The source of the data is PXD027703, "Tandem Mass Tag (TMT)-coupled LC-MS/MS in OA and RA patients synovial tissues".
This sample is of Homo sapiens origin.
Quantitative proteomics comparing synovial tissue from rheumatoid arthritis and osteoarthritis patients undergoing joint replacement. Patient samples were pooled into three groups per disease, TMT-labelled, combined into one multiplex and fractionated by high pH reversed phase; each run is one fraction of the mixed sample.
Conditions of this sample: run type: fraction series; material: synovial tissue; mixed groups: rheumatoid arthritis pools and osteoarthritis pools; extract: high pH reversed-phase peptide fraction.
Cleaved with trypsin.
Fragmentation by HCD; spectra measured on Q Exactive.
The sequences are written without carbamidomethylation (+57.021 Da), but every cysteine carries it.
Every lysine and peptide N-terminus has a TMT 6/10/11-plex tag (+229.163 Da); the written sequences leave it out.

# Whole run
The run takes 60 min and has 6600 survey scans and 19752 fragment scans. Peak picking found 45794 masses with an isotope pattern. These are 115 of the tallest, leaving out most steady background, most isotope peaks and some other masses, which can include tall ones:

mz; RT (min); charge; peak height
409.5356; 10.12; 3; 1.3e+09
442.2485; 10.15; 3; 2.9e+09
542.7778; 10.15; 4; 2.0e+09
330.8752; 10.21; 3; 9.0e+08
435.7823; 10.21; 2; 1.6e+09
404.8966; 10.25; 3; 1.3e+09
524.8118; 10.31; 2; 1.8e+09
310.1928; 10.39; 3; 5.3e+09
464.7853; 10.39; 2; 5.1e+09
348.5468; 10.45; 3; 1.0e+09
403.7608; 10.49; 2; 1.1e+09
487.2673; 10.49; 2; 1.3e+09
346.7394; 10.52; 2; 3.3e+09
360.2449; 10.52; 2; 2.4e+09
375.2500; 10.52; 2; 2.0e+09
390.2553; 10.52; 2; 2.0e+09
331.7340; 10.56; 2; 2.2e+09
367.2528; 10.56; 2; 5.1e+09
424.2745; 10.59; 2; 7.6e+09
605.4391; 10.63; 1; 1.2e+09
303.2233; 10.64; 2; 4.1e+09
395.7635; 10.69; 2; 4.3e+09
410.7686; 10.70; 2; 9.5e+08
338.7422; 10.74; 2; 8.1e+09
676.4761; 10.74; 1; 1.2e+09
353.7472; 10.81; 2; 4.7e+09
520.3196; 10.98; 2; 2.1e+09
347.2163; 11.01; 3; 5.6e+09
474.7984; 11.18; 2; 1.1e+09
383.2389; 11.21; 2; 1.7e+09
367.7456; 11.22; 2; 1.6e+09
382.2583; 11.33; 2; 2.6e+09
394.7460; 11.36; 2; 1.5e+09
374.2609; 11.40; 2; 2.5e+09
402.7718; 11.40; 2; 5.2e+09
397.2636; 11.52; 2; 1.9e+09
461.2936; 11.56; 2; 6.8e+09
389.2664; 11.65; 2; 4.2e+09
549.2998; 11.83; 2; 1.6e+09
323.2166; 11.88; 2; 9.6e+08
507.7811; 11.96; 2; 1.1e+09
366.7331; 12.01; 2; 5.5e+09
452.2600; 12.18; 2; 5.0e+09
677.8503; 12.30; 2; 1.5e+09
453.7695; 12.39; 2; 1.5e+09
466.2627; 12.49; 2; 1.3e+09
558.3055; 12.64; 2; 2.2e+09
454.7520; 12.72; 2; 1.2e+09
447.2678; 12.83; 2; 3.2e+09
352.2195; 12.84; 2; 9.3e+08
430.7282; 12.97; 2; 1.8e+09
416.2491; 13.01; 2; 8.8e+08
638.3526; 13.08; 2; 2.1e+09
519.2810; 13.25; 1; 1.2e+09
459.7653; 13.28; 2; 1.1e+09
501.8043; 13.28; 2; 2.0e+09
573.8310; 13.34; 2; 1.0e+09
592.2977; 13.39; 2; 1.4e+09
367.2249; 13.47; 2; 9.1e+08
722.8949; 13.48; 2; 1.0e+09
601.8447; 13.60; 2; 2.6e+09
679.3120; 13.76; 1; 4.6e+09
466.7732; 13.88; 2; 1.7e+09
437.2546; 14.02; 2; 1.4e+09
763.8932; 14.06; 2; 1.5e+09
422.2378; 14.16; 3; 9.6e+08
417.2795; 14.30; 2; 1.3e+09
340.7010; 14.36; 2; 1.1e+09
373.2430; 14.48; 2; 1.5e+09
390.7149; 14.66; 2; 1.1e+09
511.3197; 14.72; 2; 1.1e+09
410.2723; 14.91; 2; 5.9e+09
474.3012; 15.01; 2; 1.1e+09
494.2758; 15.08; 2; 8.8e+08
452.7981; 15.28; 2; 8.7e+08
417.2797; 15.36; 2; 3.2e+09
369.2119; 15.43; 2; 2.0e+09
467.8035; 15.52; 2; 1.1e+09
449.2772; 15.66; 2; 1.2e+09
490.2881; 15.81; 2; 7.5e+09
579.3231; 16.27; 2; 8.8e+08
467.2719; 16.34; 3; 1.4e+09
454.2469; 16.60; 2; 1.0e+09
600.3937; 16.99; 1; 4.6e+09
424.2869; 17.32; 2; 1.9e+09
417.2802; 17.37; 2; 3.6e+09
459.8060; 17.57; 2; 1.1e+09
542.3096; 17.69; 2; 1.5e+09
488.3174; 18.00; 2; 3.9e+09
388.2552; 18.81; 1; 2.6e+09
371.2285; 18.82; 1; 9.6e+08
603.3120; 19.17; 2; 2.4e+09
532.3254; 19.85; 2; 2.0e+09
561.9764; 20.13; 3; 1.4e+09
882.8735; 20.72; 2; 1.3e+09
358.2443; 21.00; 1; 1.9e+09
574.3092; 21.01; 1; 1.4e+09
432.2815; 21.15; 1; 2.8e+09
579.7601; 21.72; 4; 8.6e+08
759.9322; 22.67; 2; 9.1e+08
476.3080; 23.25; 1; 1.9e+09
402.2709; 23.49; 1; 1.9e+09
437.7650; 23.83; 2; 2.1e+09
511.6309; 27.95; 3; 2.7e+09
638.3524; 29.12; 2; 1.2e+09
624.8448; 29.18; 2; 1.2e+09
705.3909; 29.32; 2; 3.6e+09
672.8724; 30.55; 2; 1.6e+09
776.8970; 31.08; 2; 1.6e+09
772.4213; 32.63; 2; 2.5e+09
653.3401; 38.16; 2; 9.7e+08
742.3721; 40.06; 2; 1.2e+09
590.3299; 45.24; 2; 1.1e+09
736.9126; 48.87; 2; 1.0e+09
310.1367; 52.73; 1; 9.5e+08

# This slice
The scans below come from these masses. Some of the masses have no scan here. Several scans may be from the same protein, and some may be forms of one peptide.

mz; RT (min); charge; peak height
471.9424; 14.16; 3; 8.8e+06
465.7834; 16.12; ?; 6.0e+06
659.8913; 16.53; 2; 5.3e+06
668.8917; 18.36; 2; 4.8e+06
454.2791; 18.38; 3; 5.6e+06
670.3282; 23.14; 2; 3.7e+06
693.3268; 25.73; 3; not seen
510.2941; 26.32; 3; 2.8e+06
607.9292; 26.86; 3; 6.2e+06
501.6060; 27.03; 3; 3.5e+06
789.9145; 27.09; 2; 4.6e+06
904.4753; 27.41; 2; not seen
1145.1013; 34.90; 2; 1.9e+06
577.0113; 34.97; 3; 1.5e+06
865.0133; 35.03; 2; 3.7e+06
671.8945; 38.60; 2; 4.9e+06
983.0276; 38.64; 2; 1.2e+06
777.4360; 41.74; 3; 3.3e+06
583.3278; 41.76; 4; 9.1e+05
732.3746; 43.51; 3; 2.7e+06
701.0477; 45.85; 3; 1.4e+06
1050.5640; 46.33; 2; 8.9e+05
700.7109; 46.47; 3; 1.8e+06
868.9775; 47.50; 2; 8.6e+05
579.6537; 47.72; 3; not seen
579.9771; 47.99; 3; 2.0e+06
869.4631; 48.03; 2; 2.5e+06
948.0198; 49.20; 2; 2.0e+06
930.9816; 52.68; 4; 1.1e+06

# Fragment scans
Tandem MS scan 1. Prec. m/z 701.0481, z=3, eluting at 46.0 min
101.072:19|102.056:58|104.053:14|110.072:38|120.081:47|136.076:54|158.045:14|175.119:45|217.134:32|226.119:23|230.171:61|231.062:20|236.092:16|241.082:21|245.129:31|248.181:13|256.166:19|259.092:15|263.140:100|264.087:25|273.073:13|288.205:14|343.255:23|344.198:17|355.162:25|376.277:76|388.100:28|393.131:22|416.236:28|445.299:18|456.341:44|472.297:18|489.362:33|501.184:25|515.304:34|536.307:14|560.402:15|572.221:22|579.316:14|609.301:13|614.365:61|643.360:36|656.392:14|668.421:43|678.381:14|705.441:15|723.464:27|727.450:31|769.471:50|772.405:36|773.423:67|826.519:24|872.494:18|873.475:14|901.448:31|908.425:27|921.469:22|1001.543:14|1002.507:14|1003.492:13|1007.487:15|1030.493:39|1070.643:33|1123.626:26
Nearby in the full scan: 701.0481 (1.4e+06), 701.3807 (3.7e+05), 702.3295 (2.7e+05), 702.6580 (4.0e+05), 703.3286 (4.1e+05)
Potential peptides:
- GEVQEEEPFVLPLTQR via the M+1 peak, probability 99%
Protein: Titin (TTN, Q8WZ42)
Peaks accounted for:
| m/z | ion |
|---|---|
| 101.07 | imm Q |
| 102.06 | imm E |
| 120.08 | imm F |
| 175.12 | y1 |
| 230.17 | intact tag |
| 344.20 | internal PFV |
| 416.24 | b2 |
| 515.30 | b3 |
| 614.37 | y5 |
| 643.36 | b4 |
| 727.45 | y6 |
| 772.41 | b5 |
| 826.52 | y7 |
| 901.45 | b6 |
| 1030.49 | b7 |
| 1070.64 | y9 |

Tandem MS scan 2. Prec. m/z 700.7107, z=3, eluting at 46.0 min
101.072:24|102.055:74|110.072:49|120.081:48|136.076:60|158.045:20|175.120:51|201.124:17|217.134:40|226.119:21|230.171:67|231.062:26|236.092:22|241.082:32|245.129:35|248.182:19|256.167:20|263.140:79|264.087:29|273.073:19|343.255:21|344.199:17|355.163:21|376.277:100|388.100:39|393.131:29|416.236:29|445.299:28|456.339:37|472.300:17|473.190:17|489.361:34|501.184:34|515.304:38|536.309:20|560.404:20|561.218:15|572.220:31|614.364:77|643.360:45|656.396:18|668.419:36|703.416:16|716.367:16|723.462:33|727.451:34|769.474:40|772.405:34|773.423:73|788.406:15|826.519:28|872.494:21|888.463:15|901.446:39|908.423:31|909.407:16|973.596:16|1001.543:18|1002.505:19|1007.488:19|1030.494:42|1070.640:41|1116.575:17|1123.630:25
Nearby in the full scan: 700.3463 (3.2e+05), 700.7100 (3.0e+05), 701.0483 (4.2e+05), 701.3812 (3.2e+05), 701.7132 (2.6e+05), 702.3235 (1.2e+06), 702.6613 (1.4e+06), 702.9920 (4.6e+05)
Potential peptides:
- GEVQEEEPFVLPLTQR, probability 99%
Protein: Titin (TTN, Q8WZ42)
Peaks accounted for:
| m/z | ion |
|---|---|
| 101.07 | imm Q |
| 102.06 | imm E |
| 120.08 | imm F |
| 175.12 | y1 |
| 230.17 | intact tag |
| 344.20 | internal PFV |
| 416.24 | b2 |
| 515.30 | b3 |
| 614.36 | y5 |
| 643.36 | b4 |
| 727.45 | y6 |
| 772.41 | b5 |
| 826.52 | y7 |
| 901.45 | b6 |
| 973.60 | y8 |
| 1030.49 | b7 |
| 1070.64 | y9 |

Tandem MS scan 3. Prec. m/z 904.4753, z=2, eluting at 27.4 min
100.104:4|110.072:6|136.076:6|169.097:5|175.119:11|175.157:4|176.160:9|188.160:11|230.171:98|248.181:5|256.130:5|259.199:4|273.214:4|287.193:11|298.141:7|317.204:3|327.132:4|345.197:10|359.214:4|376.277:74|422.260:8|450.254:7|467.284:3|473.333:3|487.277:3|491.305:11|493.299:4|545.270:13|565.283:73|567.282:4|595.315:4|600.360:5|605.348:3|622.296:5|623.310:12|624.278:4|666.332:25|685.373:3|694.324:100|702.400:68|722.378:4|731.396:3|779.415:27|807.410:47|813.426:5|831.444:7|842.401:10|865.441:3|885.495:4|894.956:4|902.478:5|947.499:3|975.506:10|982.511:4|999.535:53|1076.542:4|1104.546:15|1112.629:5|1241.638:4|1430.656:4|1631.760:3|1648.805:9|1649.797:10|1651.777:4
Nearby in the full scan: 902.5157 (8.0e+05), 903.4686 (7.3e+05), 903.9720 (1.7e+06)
Potential peptides:
- GYDEIPAEPNDK via the M+2 peak, probability 99%
Protein: Titin (TTN, Q8WZ42)
Peaks accounted for:
| m/z | ion |
|---|---|
| 136.08 | imm Y |
| 169.10 | internal PA |
| 230.17 | intact tag |
| 259.20 | a1 |
| 287.19 | b1 |
| 298.14 | internal PAE |
| 327.13 | internal PND |
| 376.28 | y1 |
| 422.26 | a2 |
| 450.25 | b2 |
| 491.31 | y2 |
| 565.28 | b3 |
| 605.35 | y3 |
| 666.33 | a4 |
| 685.37 | y4-NH3 |
| 694.32 | b4 |
| 702.40 | y4 |
| 779.42 | a5 |
| 807.41 | b5 |
| 813.43 | y5-H2O |
| 831.44 | y5 |
| 894.96 | precursor-NH3++ |
| 902.48 | y6 |
| 975.51 | b7 |
| 982.51 | y7-NH3 |
| 999.54 | y7 |
| 1076.54 | a8 |
| 1104.55 | b8 |
| 1112.63 | y8 |
| 1430.66 | b11 |

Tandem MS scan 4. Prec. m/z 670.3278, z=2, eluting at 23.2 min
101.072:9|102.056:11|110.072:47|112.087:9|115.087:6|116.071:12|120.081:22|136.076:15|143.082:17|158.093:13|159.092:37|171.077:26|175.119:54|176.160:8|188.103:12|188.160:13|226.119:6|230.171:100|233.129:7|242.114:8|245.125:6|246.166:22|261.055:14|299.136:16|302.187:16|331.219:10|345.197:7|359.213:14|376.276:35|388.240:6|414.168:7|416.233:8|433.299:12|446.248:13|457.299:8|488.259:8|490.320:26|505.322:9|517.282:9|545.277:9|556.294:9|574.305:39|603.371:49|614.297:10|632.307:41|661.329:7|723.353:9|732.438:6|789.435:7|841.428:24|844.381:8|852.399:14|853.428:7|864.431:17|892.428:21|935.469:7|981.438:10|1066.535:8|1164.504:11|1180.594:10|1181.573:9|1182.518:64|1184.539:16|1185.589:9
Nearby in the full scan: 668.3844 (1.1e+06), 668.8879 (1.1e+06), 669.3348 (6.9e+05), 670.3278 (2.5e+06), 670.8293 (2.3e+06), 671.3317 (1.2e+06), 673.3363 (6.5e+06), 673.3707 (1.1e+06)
Potential peptides:
- EEGSPYWSR, probability 99%
Protein: Titin (TTN, Q8WZ42)
Peaks accounted for:
| m/z | ion |
|---|---|
| 102.06 | imm E |
| 112.09 | imm R-NH3 |
| 136.08 | imm Y |
| 158.09 | y1-NH3 |
| 159.09 | imm W |
| 175.12 | y1 |
| 230.17 | intact tag |
| 242.11 | internal GSP |
| 245.13 | y2-NH3 |
| 331.22 | a1 |
| 359.21 | b1 |
| 488.26 | b2 |
| 517.28 | a3 |
| 545.28 | b3 |
| 614.30 | b4-H2O |
| 632.31 | b4 |
| 661.33 | precursor-H2O++ |
| 852.40 | y7 |
| 864.43 | a6 |
| 892.43 | b6 |
| 981.44 | y8 |

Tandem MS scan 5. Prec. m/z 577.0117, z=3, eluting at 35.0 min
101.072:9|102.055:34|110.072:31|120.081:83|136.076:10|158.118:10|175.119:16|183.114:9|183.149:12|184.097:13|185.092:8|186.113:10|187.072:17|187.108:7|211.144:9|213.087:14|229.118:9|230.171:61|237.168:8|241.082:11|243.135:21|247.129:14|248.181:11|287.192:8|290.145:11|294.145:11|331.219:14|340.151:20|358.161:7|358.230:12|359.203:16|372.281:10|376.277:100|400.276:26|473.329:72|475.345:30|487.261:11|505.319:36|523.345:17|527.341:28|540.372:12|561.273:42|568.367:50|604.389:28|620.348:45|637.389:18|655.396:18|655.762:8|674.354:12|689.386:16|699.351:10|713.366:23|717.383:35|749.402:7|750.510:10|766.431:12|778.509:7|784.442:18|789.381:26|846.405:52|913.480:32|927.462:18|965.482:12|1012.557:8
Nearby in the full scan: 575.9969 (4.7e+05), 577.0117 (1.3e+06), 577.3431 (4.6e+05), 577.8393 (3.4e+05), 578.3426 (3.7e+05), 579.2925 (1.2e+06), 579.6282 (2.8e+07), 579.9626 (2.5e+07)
Potential peptides:
- TPVQEEVIEVK, probability 99%
Protein: Titin (TTN, Q8WZ42)
Peaks accounted for:
| m/z | ion |
|---|---|
| 101.07 | imm Q |
| 102.06 | imm E |
| 230.17 | intact tag |
| 331.22 | b1 |
| 340.15 | internal EEV-H2O |
| 358.16 | internal EEV |
| 376.28 | y1 |
| 400.28 | a2 |
| 475.35 | y2 |
| 527.34 | b3 |
| 604.39 | y3 |
| 637.39 | b4-H2O |
| 655.40 | b4 |
| 766.43 | b5-H2O |
| 784.44 | b5 |
| 913.48 | b6 |
| 1012.56 | b7 |

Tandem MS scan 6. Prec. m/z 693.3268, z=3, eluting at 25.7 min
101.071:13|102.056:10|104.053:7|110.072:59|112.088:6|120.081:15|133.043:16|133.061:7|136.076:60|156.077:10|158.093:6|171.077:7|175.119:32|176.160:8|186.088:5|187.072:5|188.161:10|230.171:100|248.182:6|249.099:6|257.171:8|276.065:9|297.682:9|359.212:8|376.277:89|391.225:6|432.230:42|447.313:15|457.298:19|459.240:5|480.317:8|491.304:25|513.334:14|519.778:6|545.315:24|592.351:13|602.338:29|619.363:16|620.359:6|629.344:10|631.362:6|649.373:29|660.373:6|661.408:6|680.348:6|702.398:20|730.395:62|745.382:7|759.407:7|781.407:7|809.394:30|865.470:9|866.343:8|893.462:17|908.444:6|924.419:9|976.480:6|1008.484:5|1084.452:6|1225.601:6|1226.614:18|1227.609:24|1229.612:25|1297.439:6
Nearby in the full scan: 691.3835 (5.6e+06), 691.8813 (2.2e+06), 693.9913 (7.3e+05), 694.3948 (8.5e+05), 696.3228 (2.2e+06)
Potential peptides:
- SDIGQYTCDCGTDK, probability 99%
Protein: Titin (TTN, Q8WZ42)
Peaks accounted for:
| m/z | ion |
|---|---|
| 101.07 | imm Q |
| 133.04 | imm C(cam) |
| 136.08 | imm Y |
| 158.09 | internal GQ-CO |
| 186.09 | internal GQ |
| 230.17 | intact tag |
| 276.07 | internal CD |
| 376.28 | y1 |
| 432.23 | b2 |
| 491.30 | y2 |
| 545.32 | b3 |
| 592.35 | y3 |
| 602.34 | b4 |
| 631.36 | y4-H2O |
| 649.37 | y4 |
| 702.40 | a5 |
| 730.40 | b5 |
| 893.46 | b6 |
| 1084.45 | y7 |

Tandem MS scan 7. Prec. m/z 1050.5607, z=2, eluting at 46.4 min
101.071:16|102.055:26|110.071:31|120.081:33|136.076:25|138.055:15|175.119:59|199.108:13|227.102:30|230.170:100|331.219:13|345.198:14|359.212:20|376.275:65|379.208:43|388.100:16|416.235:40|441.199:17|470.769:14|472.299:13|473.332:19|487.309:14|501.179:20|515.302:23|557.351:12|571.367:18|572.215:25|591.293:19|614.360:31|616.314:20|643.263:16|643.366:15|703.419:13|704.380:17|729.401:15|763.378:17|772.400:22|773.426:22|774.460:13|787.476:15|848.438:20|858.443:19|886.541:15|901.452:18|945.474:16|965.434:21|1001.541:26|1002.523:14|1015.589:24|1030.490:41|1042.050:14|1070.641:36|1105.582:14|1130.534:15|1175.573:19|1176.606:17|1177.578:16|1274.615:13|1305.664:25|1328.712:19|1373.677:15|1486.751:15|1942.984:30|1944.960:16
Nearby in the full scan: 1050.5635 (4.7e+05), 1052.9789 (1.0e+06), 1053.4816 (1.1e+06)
Same neutral mass as scan 2, at another charge and at about the same time. Recurring here: scan 2's b3, b4, b5, b6, b7, y1, y5 and y9.
Potential peptides:
- GEVQEEEPFVLPLTQR, probability 99%
Protein: Titin (TTN, Q8WZ42)
Peaks accounted for:
| m/z | ion |
|---|---|
| 101.07 | imm Q |
| 102.06 | imm E |
| 120.08 | imm F |
| 175.12 | y1 |
| 230.17 | intact tag |
| 416.24 | b2 |
| 487.31 | a3 |
| 515.30 | b3 |
| 614.36 | y5 |
| 643.37 | b4 |
| 772.40 | b5 |
| 901.45 | b6 |
| 1030.49 | b7 |
| 1042.05 | precursor-NH3++ |
| 1070.64 | y9 |
| 1274.62 | b9 |
| 1328.71 | y11 |
| 1373.68 | b10 |
| 1486.75 | b11 |

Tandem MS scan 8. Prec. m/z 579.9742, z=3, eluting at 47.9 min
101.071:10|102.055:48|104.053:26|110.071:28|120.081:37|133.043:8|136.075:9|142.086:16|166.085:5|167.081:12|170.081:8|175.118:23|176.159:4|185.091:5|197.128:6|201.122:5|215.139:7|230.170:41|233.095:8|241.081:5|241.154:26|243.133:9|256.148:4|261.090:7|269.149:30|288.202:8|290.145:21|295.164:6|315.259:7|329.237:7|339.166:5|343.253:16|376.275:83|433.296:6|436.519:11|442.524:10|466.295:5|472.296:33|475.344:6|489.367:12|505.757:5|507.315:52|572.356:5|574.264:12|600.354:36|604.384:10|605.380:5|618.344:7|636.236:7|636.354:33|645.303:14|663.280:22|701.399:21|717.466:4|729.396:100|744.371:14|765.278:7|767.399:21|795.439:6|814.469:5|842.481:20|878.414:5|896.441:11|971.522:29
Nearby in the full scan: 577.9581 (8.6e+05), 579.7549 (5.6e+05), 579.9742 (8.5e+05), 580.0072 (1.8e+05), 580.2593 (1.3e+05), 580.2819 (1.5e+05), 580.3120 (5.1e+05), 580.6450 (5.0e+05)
Potential peptides:
- IEQEIEMEMK, probability 90%
Protein: Titin (TTN, Q8WZ42)
Peaks accounted for:
| m/z | ion |
|---|---|
| 101.07 | imm Q |
| 102.06 | imm E |
| 104.05 | imm M |
| 215.14 | internal EI-CO |
| 230.17 | intact tag |
| 233.10 | internal EM-CO |
| 243.13 | internal EI |
| 261.09 | internal EM |
| 315.26 | a1 |
| 343.25 | b1 |
| 376.28 | y1 |
| 472.30 | b2 |
| 507.32 | y2 |
| 572.36 | a3 |
| 600.35 | b3 |
| 618.34 | y3-H2O |
| 636.35 | y3 |
| 701.40 | a4 |
| 729.40 | b4 |
| 767.40 | y4 |
| 842.48 | b5 |
| 896.44 | y5 |
| 971.52 | b6 |
Probably mixed in: DNDAVFEIDIK (3+, m/z 579.65): b3 574.26, y3 604.38, b4 645.30, y4 717.47, b5 744.37

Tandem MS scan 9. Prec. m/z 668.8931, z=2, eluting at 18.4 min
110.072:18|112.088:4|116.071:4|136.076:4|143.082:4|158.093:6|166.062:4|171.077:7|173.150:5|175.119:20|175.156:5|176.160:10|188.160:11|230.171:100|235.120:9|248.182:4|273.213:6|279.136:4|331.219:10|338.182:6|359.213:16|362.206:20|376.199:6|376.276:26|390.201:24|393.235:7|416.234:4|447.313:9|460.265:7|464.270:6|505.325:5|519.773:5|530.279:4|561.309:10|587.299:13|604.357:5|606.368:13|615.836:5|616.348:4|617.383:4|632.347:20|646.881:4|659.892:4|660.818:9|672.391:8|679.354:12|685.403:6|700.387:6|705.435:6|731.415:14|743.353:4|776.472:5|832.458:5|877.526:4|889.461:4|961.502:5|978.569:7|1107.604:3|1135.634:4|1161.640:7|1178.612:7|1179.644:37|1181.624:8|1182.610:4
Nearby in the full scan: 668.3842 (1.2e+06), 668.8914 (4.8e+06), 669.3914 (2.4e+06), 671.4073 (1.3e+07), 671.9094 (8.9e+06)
Potential peptides:
- ETTAVTEK, probability 99%
Protein: Titin (TTN, Q8WZ42)
Peaks accounted for:
| m/z | ion |
|---|---|
| 230.17 | intact tag |
| 331.22 | a1 |
| 359.21 | b1 |
| 376.28 | y1 |
| 460.27 | b2 |
| 505.33 | y2 |
| 561.31 | b3 |
| 606.37 | y3 |
| 632.35 | b4 |
| 659.89 | precursor-H2O++ |
| 705.44 | y4 |
| 731.42 | b5 |
| 776.47 | y5 |
| 832.46 | b6 |
| 877.53 | y6 |
| 961.50 | b7 |
| 978.57 | y7 |

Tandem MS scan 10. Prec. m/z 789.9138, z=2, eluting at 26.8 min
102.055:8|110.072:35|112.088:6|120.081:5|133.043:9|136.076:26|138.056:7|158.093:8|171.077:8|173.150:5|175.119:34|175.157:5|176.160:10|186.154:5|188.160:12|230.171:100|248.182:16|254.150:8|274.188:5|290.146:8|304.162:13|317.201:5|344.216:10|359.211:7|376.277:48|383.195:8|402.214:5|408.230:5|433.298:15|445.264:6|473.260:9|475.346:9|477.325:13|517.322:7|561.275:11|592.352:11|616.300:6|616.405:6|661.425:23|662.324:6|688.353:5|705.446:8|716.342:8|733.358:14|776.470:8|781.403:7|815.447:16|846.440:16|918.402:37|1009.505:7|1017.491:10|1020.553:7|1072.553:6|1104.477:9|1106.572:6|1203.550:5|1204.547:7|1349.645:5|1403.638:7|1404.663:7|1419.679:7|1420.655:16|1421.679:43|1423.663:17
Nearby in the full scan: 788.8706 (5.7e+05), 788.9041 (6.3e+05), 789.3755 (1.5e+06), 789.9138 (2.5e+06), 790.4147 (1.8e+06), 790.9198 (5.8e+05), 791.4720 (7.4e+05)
Potential peptides:
- NEGGESDWVK, probability 99%
Protein: Titin (TTN, Q8WZ42)
Peaks accounted for:
| m/z | ion |
|---|---|
| 102.06 | imm E |
| 230.17 | intact tag |
| 344.22 | b1 |
| 376.28 | y1 |
| 445.26 | a2 |
| 473.26 | b2 |
| 475.35 | y2 |
| 661.43 | y3 |
| 716.34 | b5 |
| 781.40 | precursor-NH3++ |
| 918.40 | b7 |
| 1104.48 | b8 |
| 1106.57 | y8 |
| 1203.55 | b9 |
| 1204.55 | b9 13C |
Probably mixed in: SEDTALYYCAR (2+, m/z 789.38): y1 175.12, b3 561.28, b4 662.32, b5 733.36, b6 846.44, b7 1009.51, y8 1017.49, b10 1403.64

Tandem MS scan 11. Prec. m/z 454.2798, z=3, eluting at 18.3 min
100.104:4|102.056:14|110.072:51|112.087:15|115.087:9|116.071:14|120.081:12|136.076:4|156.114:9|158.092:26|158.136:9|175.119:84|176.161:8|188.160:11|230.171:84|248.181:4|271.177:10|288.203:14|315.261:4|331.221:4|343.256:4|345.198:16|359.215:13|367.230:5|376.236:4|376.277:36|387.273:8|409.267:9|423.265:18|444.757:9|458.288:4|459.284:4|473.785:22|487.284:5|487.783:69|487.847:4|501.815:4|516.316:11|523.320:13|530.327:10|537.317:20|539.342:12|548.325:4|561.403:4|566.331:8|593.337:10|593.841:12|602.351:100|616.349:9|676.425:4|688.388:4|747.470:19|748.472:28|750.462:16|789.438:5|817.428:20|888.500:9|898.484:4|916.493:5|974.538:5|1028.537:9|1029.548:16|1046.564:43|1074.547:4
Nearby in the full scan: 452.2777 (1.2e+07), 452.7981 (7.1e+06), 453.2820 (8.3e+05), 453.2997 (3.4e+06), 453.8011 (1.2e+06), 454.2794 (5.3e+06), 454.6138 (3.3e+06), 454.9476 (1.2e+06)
Potential peptides:
- EKEEVIR, probability 99%
Protein: Titin (TTN, Q8WZ42)
Peaks accounted for:
| m/z | ion |
|---|---|
| 102.06 | imm E |
| 112.09 | imm R-NH3 |
| 158.09 | y1-NH3 |
| 175.12 | y1 |
| 230.17 | intact tag |
| 271.18 | y2-NH3 |
| 288.20 | y2 |
| 331.22 | a1 |
| 359.22 | b1 |
| 387.27 | y3 |
| 423.27 | b3++ |
| 487.78 | b4++ |
| 501.82 | y6++ |
| 516.32 | y4 |
| 537.32 | b5++ |
| 616.35 | internal KEE |

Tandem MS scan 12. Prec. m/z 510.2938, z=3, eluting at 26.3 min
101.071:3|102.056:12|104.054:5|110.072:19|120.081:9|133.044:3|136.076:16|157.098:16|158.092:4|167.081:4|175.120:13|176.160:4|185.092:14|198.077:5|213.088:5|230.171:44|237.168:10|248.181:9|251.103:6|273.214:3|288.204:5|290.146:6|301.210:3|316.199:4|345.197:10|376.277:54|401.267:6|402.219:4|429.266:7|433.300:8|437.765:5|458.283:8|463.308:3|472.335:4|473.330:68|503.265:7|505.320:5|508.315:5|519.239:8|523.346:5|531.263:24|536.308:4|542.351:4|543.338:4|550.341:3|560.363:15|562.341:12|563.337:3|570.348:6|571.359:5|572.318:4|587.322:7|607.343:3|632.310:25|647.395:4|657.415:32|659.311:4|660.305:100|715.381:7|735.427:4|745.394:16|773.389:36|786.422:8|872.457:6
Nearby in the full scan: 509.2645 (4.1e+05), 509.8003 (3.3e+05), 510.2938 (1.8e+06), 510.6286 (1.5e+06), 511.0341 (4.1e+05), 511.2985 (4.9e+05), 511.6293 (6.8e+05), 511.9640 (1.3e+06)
Potential peptides:
- DGEEIVPSPK, probability 99%
Protein: Titin (TTN, Q8WZ42)
Peaks accounted for:
| m/z | ion |
|---|---|
| 102.06 | imm E |
| 157.10 | internal PS-CO |
| 167.08 | internal PS-H2O |
| 185.09 | internal PS |
| 230.17 | intact tag |
| 237.17 | y2++ |
| 345.20 | b1 |
| 376.28 | y1 |
| 402.22 | b2 |
| 473.33 | y2 |
| 503.27 | a3 |
| 531.26 | b3 |
| 542.35 | y3-H2O |
| 543.34 | y3-NH3 |
| 560.36 | y3 |
| 632.31 | a4 |
| 657.42 | y4 |
| 660.31 | b4 |
| 745.39 | a5 |
| 773.39 | b5 |
| 872.46 | b6 |

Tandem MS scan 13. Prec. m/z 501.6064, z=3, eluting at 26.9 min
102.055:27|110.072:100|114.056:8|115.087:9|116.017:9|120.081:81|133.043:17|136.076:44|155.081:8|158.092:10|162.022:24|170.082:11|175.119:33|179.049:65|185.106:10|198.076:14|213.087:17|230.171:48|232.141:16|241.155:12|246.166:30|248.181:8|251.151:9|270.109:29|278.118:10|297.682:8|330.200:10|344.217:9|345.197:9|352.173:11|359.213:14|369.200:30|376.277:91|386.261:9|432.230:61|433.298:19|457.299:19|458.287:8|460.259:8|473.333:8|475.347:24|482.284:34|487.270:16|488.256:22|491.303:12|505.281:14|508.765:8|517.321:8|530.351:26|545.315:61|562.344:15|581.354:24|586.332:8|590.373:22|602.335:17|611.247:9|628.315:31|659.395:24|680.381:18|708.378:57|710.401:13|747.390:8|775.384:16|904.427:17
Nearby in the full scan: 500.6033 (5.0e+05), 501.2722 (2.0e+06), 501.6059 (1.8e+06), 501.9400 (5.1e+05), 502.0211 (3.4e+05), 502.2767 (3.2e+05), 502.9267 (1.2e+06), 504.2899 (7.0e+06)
Potential peptides:
- EERFEVLHGR via the M+2 peak, probability 90%
Protein: Titin (TTN, Q8WZ42)
Peaks accounted for:
| m/z | ion |
|---|---|
| 102.06 | imm E |
| 110.07 | imm H |
| 120.08 | imm F |
| 158.09 | y1-NH3 |
| 175.12 | y1 |
| 185.11 | y3++ |
| 230.17 | intact tag |
| 232.14 | y2 |
| 352.17 | y3-NH3 |
| 359.21 | b1 |
| 369.20 | y3 |
| 460.26 | a2 |
| 482.28 | y4 |
| 488.26 | b2 |
| 581.35 | y5 |
| 710.40 | y6 |

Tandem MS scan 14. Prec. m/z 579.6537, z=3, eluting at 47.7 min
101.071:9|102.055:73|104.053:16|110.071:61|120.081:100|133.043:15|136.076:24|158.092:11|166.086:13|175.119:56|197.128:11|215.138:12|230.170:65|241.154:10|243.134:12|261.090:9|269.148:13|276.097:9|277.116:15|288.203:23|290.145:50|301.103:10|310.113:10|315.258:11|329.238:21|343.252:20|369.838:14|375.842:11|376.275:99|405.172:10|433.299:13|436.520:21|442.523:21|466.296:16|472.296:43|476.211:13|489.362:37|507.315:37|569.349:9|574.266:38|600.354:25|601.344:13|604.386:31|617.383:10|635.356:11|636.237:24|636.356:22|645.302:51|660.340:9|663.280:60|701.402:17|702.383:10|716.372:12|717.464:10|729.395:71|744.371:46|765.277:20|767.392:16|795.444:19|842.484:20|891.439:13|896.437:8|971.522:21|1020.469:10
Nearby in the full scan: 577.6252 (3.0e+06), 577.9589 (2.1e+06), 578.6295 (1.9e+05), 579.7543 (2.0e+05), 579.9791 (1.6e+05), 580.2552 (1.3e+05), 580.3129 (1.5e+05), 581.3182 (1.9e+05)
Potential peptides:
- DNDAVFEIDIK, probability 99%
Protein: Titin (TTN, Q8WZ42)
Peaks accounted for:
| m/z | ion |
|---|---|
| 102.06 | imm E |
| 120.08 | imm F |
| 230.17 | intact tag |
| 376.28 | y1 |
| 489.36 | y2 |
| 574.27 | b3 |
| 604.39 | y3 |
| 645.30 | b4 |
| 716.37 | a5 |
| 717.46 | y4 |
| 744.37 | b5 |
| 891.44 | b6 |
Probably mixed in: IEQEIEMEMK (3+, m/z 579.97): b2 472.30, y2 507.32, b3 600.35, y3 636.36, b4 729.40, y4 767.39, b5 842.48, y5 896.44, b6 971.52

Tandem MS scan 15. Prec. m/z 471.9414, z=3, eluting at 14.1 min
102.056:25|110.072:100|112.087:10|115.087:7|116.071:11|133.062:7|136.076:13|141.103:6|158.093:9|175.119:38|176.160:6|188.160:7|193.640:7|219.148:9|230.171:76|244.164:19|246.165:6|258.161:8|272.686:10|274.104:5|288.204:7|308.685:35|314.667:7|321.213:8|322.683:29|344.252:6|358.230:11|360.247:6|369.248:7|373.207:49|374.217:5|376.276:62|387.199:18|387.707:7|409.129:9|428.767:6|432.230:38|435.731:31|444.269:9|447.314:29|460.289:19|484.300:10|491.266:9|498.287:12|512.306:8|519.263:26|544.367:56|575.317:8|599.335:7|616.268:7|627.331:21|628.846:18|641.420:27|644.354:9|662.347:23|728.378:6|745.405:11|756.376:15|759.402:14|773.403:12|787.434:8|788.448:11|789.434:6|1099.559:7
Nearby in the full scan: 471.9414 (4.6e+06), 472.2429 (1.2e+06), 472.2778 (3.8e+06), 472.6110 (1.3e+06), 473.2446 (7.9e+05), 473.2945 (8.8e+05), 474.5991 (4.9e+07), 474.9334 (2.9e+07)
Potential peptides:
- REEEPPAK, probability 99%
Protein: Titin (TTN, Q8WZ42)
Peaks accounted for:
| m/z | ion |
|---|---|
| 102.06 | imm E |
| 112.09 | imm R-NH3 |
| 193.64 | b1++ |
| 230.17 | intact tag |
| 258.16 | b2++ |
| 272.69 | y3++ |
| 321.21 | y4++ |
| 322.68 | b3++ |
| 376.28 | y1 |
| 387.20 | b4++ |
| 435.73 | b5++ |
| 447.31 | y2 |
| 498.29 | b2-NH3 |
| 544.37 | y3 |
| 627.33 | b3-NH3 |
| 641.42 | y4 |
| 644.35 | b3 |
| 745.41 | a4 |
| 756.38 | b4-NH3 |
| 773.40 | b4 |

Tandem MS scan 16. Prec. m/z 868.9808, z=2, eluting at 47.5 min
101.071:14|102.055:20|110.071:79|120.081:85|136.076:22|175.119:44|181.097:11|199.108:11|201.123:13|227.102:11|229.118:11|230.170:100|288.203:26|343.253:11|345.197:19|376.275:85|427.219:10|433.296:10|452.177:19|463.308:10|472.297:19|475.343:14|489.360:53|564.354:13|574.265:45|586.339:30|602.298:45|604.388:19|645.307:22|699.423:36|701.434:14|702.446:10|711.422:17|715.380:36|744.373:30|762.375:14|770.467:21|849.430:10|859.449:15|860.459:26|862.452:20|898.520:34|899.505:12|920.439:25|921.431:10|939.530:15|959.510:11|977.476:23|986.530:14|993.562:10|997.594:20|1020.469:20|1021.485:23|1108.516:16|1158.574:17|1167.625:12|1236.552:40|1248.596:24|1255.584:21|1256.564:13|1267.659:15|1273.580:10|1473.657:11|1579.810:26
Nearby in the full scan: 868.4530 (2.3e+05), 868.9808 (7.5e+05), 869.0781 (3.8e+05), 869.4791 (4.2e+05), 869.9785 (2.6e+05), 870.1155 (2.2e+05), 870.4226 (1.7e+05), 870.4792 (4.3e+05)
Same neutral mass as scan 14, in a different charge state and at about the same time. Shared peaks include that scan's b3, b4, b5, y1, y2 and y3.
Potential peptides:
- DNDAVFEIDIK, probability 99%
Protein: Titin (TTN, Q8WZ42)
Peaks accounted for:
| m/z | ion |
|---|---|
| 102.06 | imm E |
| 120.08 | imm F |
| 230.17 | intact tag |
| 345.20 | b1 |
| 376.28 | y1 |
| 489.36 | y2 |
| 574.27 | b3 |
| 604.39 | y3 |
| 645.31 | b4 |
| 744.37 | b5 |
| 860.46 | precursor-NH3++ |
| 1248.60 | b9 |
Probably mixed in: GEADLFDSGDIFSTGTGSQSVER (3+, m/z 868.75): y1 175.12, b4 602.30, b5 715.38, y7 762.38, b6 862.45, y9 920.44, b7 977.48, y10 1021.49, y11 1108.52, b10 1236.55, y12 1255.58

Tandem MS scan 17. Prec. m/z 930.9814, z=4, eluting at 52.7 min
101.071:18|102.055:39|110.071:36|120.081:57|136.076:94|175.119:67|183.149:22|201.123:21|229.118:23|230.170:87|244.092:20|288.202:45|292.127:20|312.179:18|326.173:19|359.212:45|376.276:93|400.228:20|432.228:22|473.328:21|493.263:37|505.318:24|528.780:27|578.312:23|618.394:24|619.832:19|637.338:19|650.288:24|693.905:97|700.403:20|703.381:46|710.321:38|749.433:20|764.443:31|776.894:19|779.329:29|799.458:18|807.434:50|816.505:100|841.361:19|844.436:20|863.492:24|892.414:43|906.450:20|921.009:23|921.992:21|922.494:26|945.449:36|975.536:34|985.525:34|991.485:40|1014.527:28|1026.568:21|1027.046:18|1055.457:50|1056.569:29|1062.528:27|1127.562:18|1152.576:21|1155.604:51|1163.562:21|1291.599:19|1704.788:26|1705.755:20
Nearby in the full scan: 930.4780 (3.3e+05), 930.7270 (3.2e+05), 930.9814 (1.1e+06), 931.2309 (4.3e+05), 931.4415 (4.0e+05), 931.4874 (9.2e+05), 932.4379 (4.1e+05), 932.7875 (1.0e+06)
Potential peptides:
- EPPVEFTKPLEDQTVEEGATAVLECEVSR via the M+3 peak, probability 75%
- EPPVEFTKPLEDQ(deam)TVEEGATAVLECEVSR via the M+2 peak, probability 15%
Protein: Titin (TTN, Q8WZ42)
Peaks accounted for under the best match:
| m/z | ion |
|---|---|
| 101.07 | imm Q |
| 102.06 | imm E |
| 120.08 | imm F |
| 175.12 | y1 |
| 230.17 | intact tag |
| 326.17 | internal PVE |
| 359.21 | b1 |
| 650.29 | y5 |
| 693.91 | b8++ |
| 779.33 | y6 |
| 863.49 | b11++ |
| 892.41 | y7 |
| 921.01 | b12++ |
| 991.49 | y8 |
| 1026.57 | b14-H2O++ |
| 1027.05 | b14-NH3++ |
| 1062.53 | y9 |
| 1163.56 | y10 |

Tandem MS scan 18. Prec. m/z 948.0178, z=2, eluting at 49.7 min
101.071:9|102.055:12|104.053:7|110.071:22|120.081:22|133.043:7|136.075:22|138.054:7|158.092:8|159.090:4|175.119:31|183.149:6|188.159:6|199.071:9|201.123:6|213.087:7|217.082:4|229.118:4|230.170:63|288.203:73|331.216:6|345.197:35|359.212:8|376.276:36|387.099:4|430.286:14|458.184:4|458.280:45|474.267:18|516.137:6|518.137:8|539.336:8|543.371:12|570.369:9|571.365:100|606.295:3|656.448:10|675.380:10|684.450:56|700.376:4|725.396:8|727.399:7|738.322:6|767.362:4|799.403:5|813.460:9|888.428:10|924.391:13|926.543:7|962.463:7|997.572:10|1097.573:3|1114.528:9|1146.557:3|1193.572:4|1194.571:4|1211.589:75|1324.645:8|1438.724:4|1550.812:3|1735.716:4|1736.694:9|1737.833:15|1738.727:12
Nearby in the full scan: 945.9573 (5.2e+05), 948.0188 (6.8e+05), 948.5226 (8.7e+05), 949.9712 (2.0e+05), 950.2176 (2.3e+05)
Potential peptides:
- DILIPPEGELDADLR, probability 99%
Protein: Titin (TTN, Q8WZ42)
Peaks accounted for:
| m/z | ion |
|---|---|
| 102.06 | imm E |
| 158.09 | y1-NH3 |
| 175.12 | y1 |
| 201.12 | internal LD-CO |
| 229.12 | internal LD |
| 230.17 | intact tag |
| 288.20 | y2 |
| 345.20 | b1 |
| 430.29 | a2 |
| 458.28 | b2 |
| 474.27 | y4 |
| 543.37 | a3 |
| 571.37 | b3 |
| 606.30 | y11++ |
| 684.45 | b4 |
| 1114.53 | y10 |
| 1193.57 | y11-H2O |
| 1194.57 | y11-NH3 |
| 1211.59 | y11 |

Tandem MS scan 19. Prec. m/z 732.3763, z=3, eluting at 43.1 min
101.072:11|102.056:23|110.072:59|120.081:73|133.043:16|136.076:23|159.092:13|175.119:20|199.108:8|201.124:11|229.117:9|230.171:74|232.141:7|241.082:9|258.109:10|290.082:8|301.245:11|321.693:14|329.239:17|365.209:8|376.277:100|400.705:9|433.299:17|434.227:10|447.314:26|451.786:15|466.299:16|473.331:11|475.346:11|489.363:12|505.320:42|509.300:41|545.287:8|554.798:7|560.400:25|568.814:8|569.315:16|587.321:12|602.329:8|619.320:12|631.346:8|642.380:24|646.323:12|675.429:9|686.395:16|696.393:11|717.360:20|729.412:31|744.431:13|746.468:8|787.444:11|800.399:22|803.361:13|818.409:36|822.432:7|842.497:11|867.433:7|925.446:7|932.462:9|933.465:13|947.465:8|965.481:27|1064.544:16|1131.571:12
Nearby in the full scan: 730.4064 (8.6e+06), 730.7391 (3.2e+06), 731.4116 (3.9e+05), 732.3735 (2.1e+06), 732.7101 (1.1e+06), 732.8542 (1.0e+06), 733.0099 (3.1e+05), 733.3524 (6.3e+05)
Potential peptides:
- EGETATFVCELSHEK, probability 99%
Protein: Titin (TTN, Q8WZ42)
Peaks accounted for:
| m/z | ion |
|---|---|
| 102.06 | imm E |
| 110.07 | imm H |
| 120.08 | imm F |
| 133.04 | imm C(cam) |
| 201.12 | internal LS |
| 230.17 | intact tag |
| 290.08 | internal CE |
| 321.69 | y3++ |
| 365.21 | y4++ |
| 376.28 | y1 |
| 505.32 | y2 |
| 642.38 | y3 |
| 646.32 | b4 |
| 717.36 | b5 |
| 729.41 | y4 |
| 800.40 | b6-H2O |
| 818.41 | b6 |
| 842.50 | y5 |
| 947.47 | b7-H2O |
| 965.48 | b7 |
| 1064.54 | b8 |
| 1131.57 | y7 |

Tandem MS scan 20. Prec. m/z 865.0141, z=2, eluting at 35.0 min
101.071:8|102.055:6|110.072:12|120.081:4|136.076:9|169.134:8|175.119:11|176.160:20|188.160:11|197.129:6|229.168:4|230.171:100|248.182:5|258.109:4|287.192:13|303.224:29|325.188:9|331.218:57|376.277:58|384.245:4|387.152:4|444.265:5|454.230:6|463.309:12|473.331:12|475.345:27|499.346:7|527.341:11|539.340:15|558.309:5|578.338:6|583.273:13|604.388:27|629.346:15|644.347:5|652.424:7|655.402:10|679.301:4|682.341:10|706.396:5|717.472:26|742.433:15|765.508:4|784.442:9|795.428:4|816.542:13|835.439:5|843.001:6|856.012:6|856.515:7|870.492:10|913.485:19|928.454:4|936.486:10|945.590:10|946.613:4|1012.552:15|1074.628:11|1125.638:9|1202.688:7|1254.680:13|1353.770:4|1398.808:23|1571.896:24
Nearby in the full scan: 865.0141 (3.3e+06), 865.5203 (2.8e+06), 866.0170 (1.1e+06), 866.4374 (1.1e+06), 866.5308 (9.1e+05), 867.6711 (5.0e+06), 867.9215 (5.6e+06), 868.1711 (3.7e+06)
The same neutral mass as scan 5, in a different charge state and at about the same time. The peaks in common include that scan's b3, b4, b5, b6, b7, y1, y2 and y3.
Potential peptides:
- TPVQEEVIEVK, probability 99%
Protein: Titin (TTN, Q8WZ42)
Peaks accounted for:
| m/z | ion |
|---|---|
| 101.07 | imm Q |
| 102.06 | imm E |
| 169.13 | internal PV-CO |
| 197.13 | internal PV |
| 230.17 | intact tag |
| 258.11 | internal QE |
| 303.22 | a1 |
| 325.19 | internal PVQ |
| 331.22 | b1 |
| 376.28 | y1 |
| 387.15 | internal QEE |
| 454.23 | internal PVQE |
| 475.35 | y2 |
| 499.35 | a3 |
| 527.34 | b3 |
| 583.27 | internal PVQEE |
| 604.39 | y3 |
| 655.40 | b4 |
| 682.34 | internal PVQEEV |
| 717.47 | y4 |
| 784.44 | b5 |
| 816.54 | y5 |
| 856.01 | precursor-H2O++ |
| 856.52 | precursor-H2O++ 13C |
| 913.49 | b6 |
| 945.59 | y6 |
| 1012.55 | b7 |
| 1074.63 | y7 |
| 1125.64 | b8 |
| 1202.69 | y8 |
| 1254.68 | b9 |
| 1398.81 | y10 |

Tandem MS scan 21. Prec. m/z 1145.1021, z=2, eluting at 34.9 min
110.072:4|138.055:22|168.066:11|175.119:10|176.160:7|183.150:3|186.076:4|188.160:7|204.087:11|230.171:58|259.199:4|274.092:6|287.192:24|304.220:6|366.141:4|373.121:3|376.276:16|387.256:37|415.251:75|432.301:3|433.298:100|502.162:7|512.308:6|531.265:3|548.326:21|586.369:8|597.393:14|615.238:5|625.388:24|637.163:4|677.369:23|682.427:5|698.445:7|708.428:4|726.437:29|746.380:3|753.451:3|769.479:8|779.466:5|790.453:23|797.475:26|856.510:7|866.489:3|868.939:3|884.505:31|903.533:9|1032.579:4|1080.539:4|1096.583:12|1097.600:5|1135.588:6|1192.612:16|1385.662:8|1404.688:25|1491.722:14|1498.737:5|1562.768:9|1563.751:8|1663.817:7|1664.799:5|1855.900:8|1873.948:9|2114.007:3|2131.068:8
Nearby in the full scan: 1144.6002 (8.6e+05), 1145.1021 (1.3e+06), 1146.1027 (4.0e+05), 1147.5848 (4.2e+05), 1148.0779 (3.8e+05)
Potential peptides:
- GQPLTASPDCEIIEDGK via the M+1 peak, probability 99%
Protein: Titin (TTN, Q8WZ42)
Peaks accounted for:
| m/z | ion |
|---|---|
| 230.17 | intact tag |
| 259.20 | a1 |
| 287.19 | b1 |
| 373.12 | internal PDC |
| 376.28 | y1 |
| 387.26 | a2 |
| 415.25 | b2 |
| 433.30 | y2 |
| 502.16 | internal PDCE |
| 512.31 | b3 |
| 548.33 | y3 |
| 597.39 | a4 |
| 625.39 | b4 |
| 677.37 | y4 |
| 698.45 | a5 |
| 708.43 | b5-H2O |
| 726.44 | b5 |
| 769.48 | a6 |
| 779.47 | b6-H2O |
| 790.45 | y5 |
| 797.48 | b6 |
| 856.51 | a7 |
| 866.49 | b7-H2O |
| 884.51 | b7 |
| 903.53 | y6 |
| 1032.58 | y7 |
| 1096.58 | b9 |
| 1135.59 | precursor-H2O++ |
| 1192.61 | y8 |
| 1385.66 | b11 |
| 1404.69 | y10 |
| 1491.72 | y11 |
| 1498.74 | b12 |
| 1562.77 | y12 |
| 1663.82 | y13 |
| 1855.90 | b15 |
| 1873.95 | y15 |

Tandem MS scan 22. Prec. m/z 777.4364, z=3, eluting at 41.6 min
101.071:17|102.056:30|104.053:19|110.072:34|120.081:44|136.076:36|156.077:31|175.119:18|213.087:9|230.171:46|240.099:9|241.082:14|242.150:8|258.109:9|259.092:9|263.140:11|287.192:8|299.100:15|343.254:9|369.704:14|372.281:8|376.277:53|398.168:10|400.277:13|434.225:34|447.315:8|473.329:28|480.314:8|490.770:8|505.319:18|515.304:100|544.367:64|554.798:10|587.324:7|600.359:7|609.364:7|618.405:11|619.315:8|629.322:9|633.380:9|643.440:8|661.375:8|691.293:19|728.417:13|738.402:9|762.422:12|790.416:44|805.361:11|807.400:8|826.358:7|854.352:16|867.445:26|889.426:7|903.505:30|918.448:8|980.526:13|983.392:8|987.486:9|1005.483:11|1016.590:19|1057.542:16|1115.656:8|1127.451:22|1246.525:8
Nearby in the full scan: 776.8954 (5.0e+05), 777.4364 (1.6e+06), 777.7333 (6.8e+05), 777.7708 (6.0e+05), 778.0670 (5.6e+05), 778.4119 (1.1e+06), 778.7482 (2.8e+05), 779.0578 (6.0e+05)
Potential peptides:
- ATSTAELLVQGEEEVPAK, probability 99%
Protein: Titin (TTN, Q8WZ42)
Peaks accounted for:
| m/z | ion |
|---|---|
| 101.07 | imm Q |
| 102.06 | imm E |
| 230.17 | intact tag |
| 376.28 | y1 |
| 447.32 | y2 |
| 544.37 | y3 |
| 633.38 | a5 |
| 643.44 | y4 |
| 661.38 | b5 |
| 762.42 | y12-NH3++ |
| 790.42 | b6 |
| 903.51 | b7 |
| 1016.59 | b8 |
| 1115.66 | b9 |

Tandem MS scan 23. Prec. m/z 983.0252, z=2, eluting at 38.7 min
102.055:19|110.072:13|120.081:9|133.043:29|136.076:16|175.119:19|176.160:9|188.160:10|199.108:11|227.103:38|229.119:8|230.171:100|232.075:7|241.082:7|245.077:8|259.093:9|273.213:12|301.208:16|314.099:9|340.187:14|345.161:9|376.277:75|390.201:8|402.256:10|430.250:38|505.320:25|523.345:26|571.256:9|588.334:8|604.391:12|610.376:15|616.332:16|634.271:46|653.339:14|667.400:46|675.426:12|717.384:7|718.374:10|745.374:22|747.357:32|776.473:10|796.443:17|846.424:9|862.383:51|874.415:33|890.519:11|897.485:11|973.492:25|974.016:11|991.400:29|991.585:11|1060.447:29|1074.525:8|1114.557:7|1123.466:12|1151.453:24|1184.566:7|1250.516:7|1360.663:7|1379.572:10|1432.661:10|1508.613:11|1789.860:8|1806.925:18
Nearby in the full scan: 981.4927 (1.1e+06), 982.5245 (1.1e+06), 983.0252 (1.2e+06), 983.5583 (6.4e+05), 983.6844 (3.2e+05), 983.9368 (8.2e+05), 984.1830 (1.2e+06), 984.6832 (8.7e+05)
Potential peptides:
- AEWEEVTNTAVEK via the M+1 peak, probability 99%
Protein: Titin (TTN, Q8WZ42)
Peaks accounted for:
| m/z | ion |
|---|---|
| 102.06 | imm E |
| 230.17 | intact tag |
| 273.21 | a1 |
| 301.21 | b1 |
| 376.28 | y1 |
| 402.26 | a2 |
| 430.25 | b2 |
| 505.32 | y2 |
| 588.33 | a3 |
| 604.39 | y3 |
| 616.33 | b3 |
| 675.43 | y4 |
| 717.38 | a4 |
| 745.37 | b4 |
| 776.47 | y5 |
| 846.42 | a5 |
| 874.42 | b5 |
| 890.52 | y6 |
| 973.49 | b6 |
| 974.02 | precursor-NH3++ |
| 1074.53 | b7 |
| 1360.66 | b10 |

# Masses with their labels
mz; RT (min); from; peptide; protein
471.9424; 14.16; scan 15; REEEPPAK; TTN
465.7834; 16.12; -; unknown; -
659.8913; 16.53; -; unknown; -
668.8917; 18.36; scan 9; ETTAVTEK; TTN
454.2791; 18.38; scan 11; EKEEVIR; TTN
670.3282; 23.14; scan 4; EEGSPYWSR; TTN
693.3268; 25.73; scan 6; SDIGQYTCDCGTDK; TTN
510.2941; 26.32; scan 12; DGEEIVPSPK; TTN
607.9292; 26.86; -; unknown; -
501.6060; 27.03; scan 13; EERFEVLHGR via the M+2 peak; TTN
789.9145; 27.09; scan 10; NEGGESDWVK; TTN
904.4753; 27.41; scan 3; GYDEIPAEPNDK via the M+2 peak; TTN
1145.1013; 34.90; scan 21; GQPLTASPDCEIIEDGK via the M+1 peak; TTN
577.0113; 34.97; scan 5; TPVQEEVIEVK; TTN
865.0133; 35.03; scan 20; TPVQEEVIEVK; TTN
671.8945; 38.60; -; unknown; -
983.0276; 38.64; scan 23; AEWEEVTNTAVEK via the M+1 peak; TTN
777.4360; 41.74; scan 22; ATSTAELLVQGEEEVPAK; TTN
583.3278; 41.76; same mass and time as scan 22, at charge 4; ATSTAELLVQGEEEVPAK; TTN
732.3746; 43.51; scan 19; EGETATFVCELSHEK; TTN
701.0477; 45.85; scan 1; GEVQEEEPFVLPLTQR via the M+1 peak; TTN
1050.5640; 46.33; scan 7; GEVQEEEPFVLPLTQR; TTN
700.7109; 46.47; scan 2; GEVQEEEPFVLPLTQR; TTN
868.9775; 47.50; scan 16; DNDAVFEIDIK; TTN
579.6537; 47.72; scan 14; DNDAVFEIDIK; TTN
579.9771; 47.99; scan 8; IEQEIEMEMK; TTN
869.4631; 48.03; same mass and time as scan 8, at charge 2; IEQEIEMEMK; TTN
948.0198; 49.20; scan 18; DILIPPEGELDADLR; TTN
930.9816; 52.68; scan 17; EPPVEFTKPLEDQTVEEGATAVLECEVSR via the M+3 peak (uncertain); TTN

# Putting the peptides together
- Scans 1, 2, 3, 4, 5, 6, 7, 8, 9, 10, 11, 12, 13, 14, 15, 16, 17, 18, 19, 20, 21, 22 and 23: 19 peptides of Titin (TTN, Q8WZ42). These scans cover residues 185-202, 913-922, 1041-1048, 3444-3453, 6573-6579, 9597-9607, 10148-10158, 10611-10618, 12268-12279, 12514-12528, 12624-12633, 12714-12730, 13009-13022, 13209-13237, 15665-15680, 16471-16483, 16566-16574, 19106-19115 and 20613-20627 of its 34350 residues.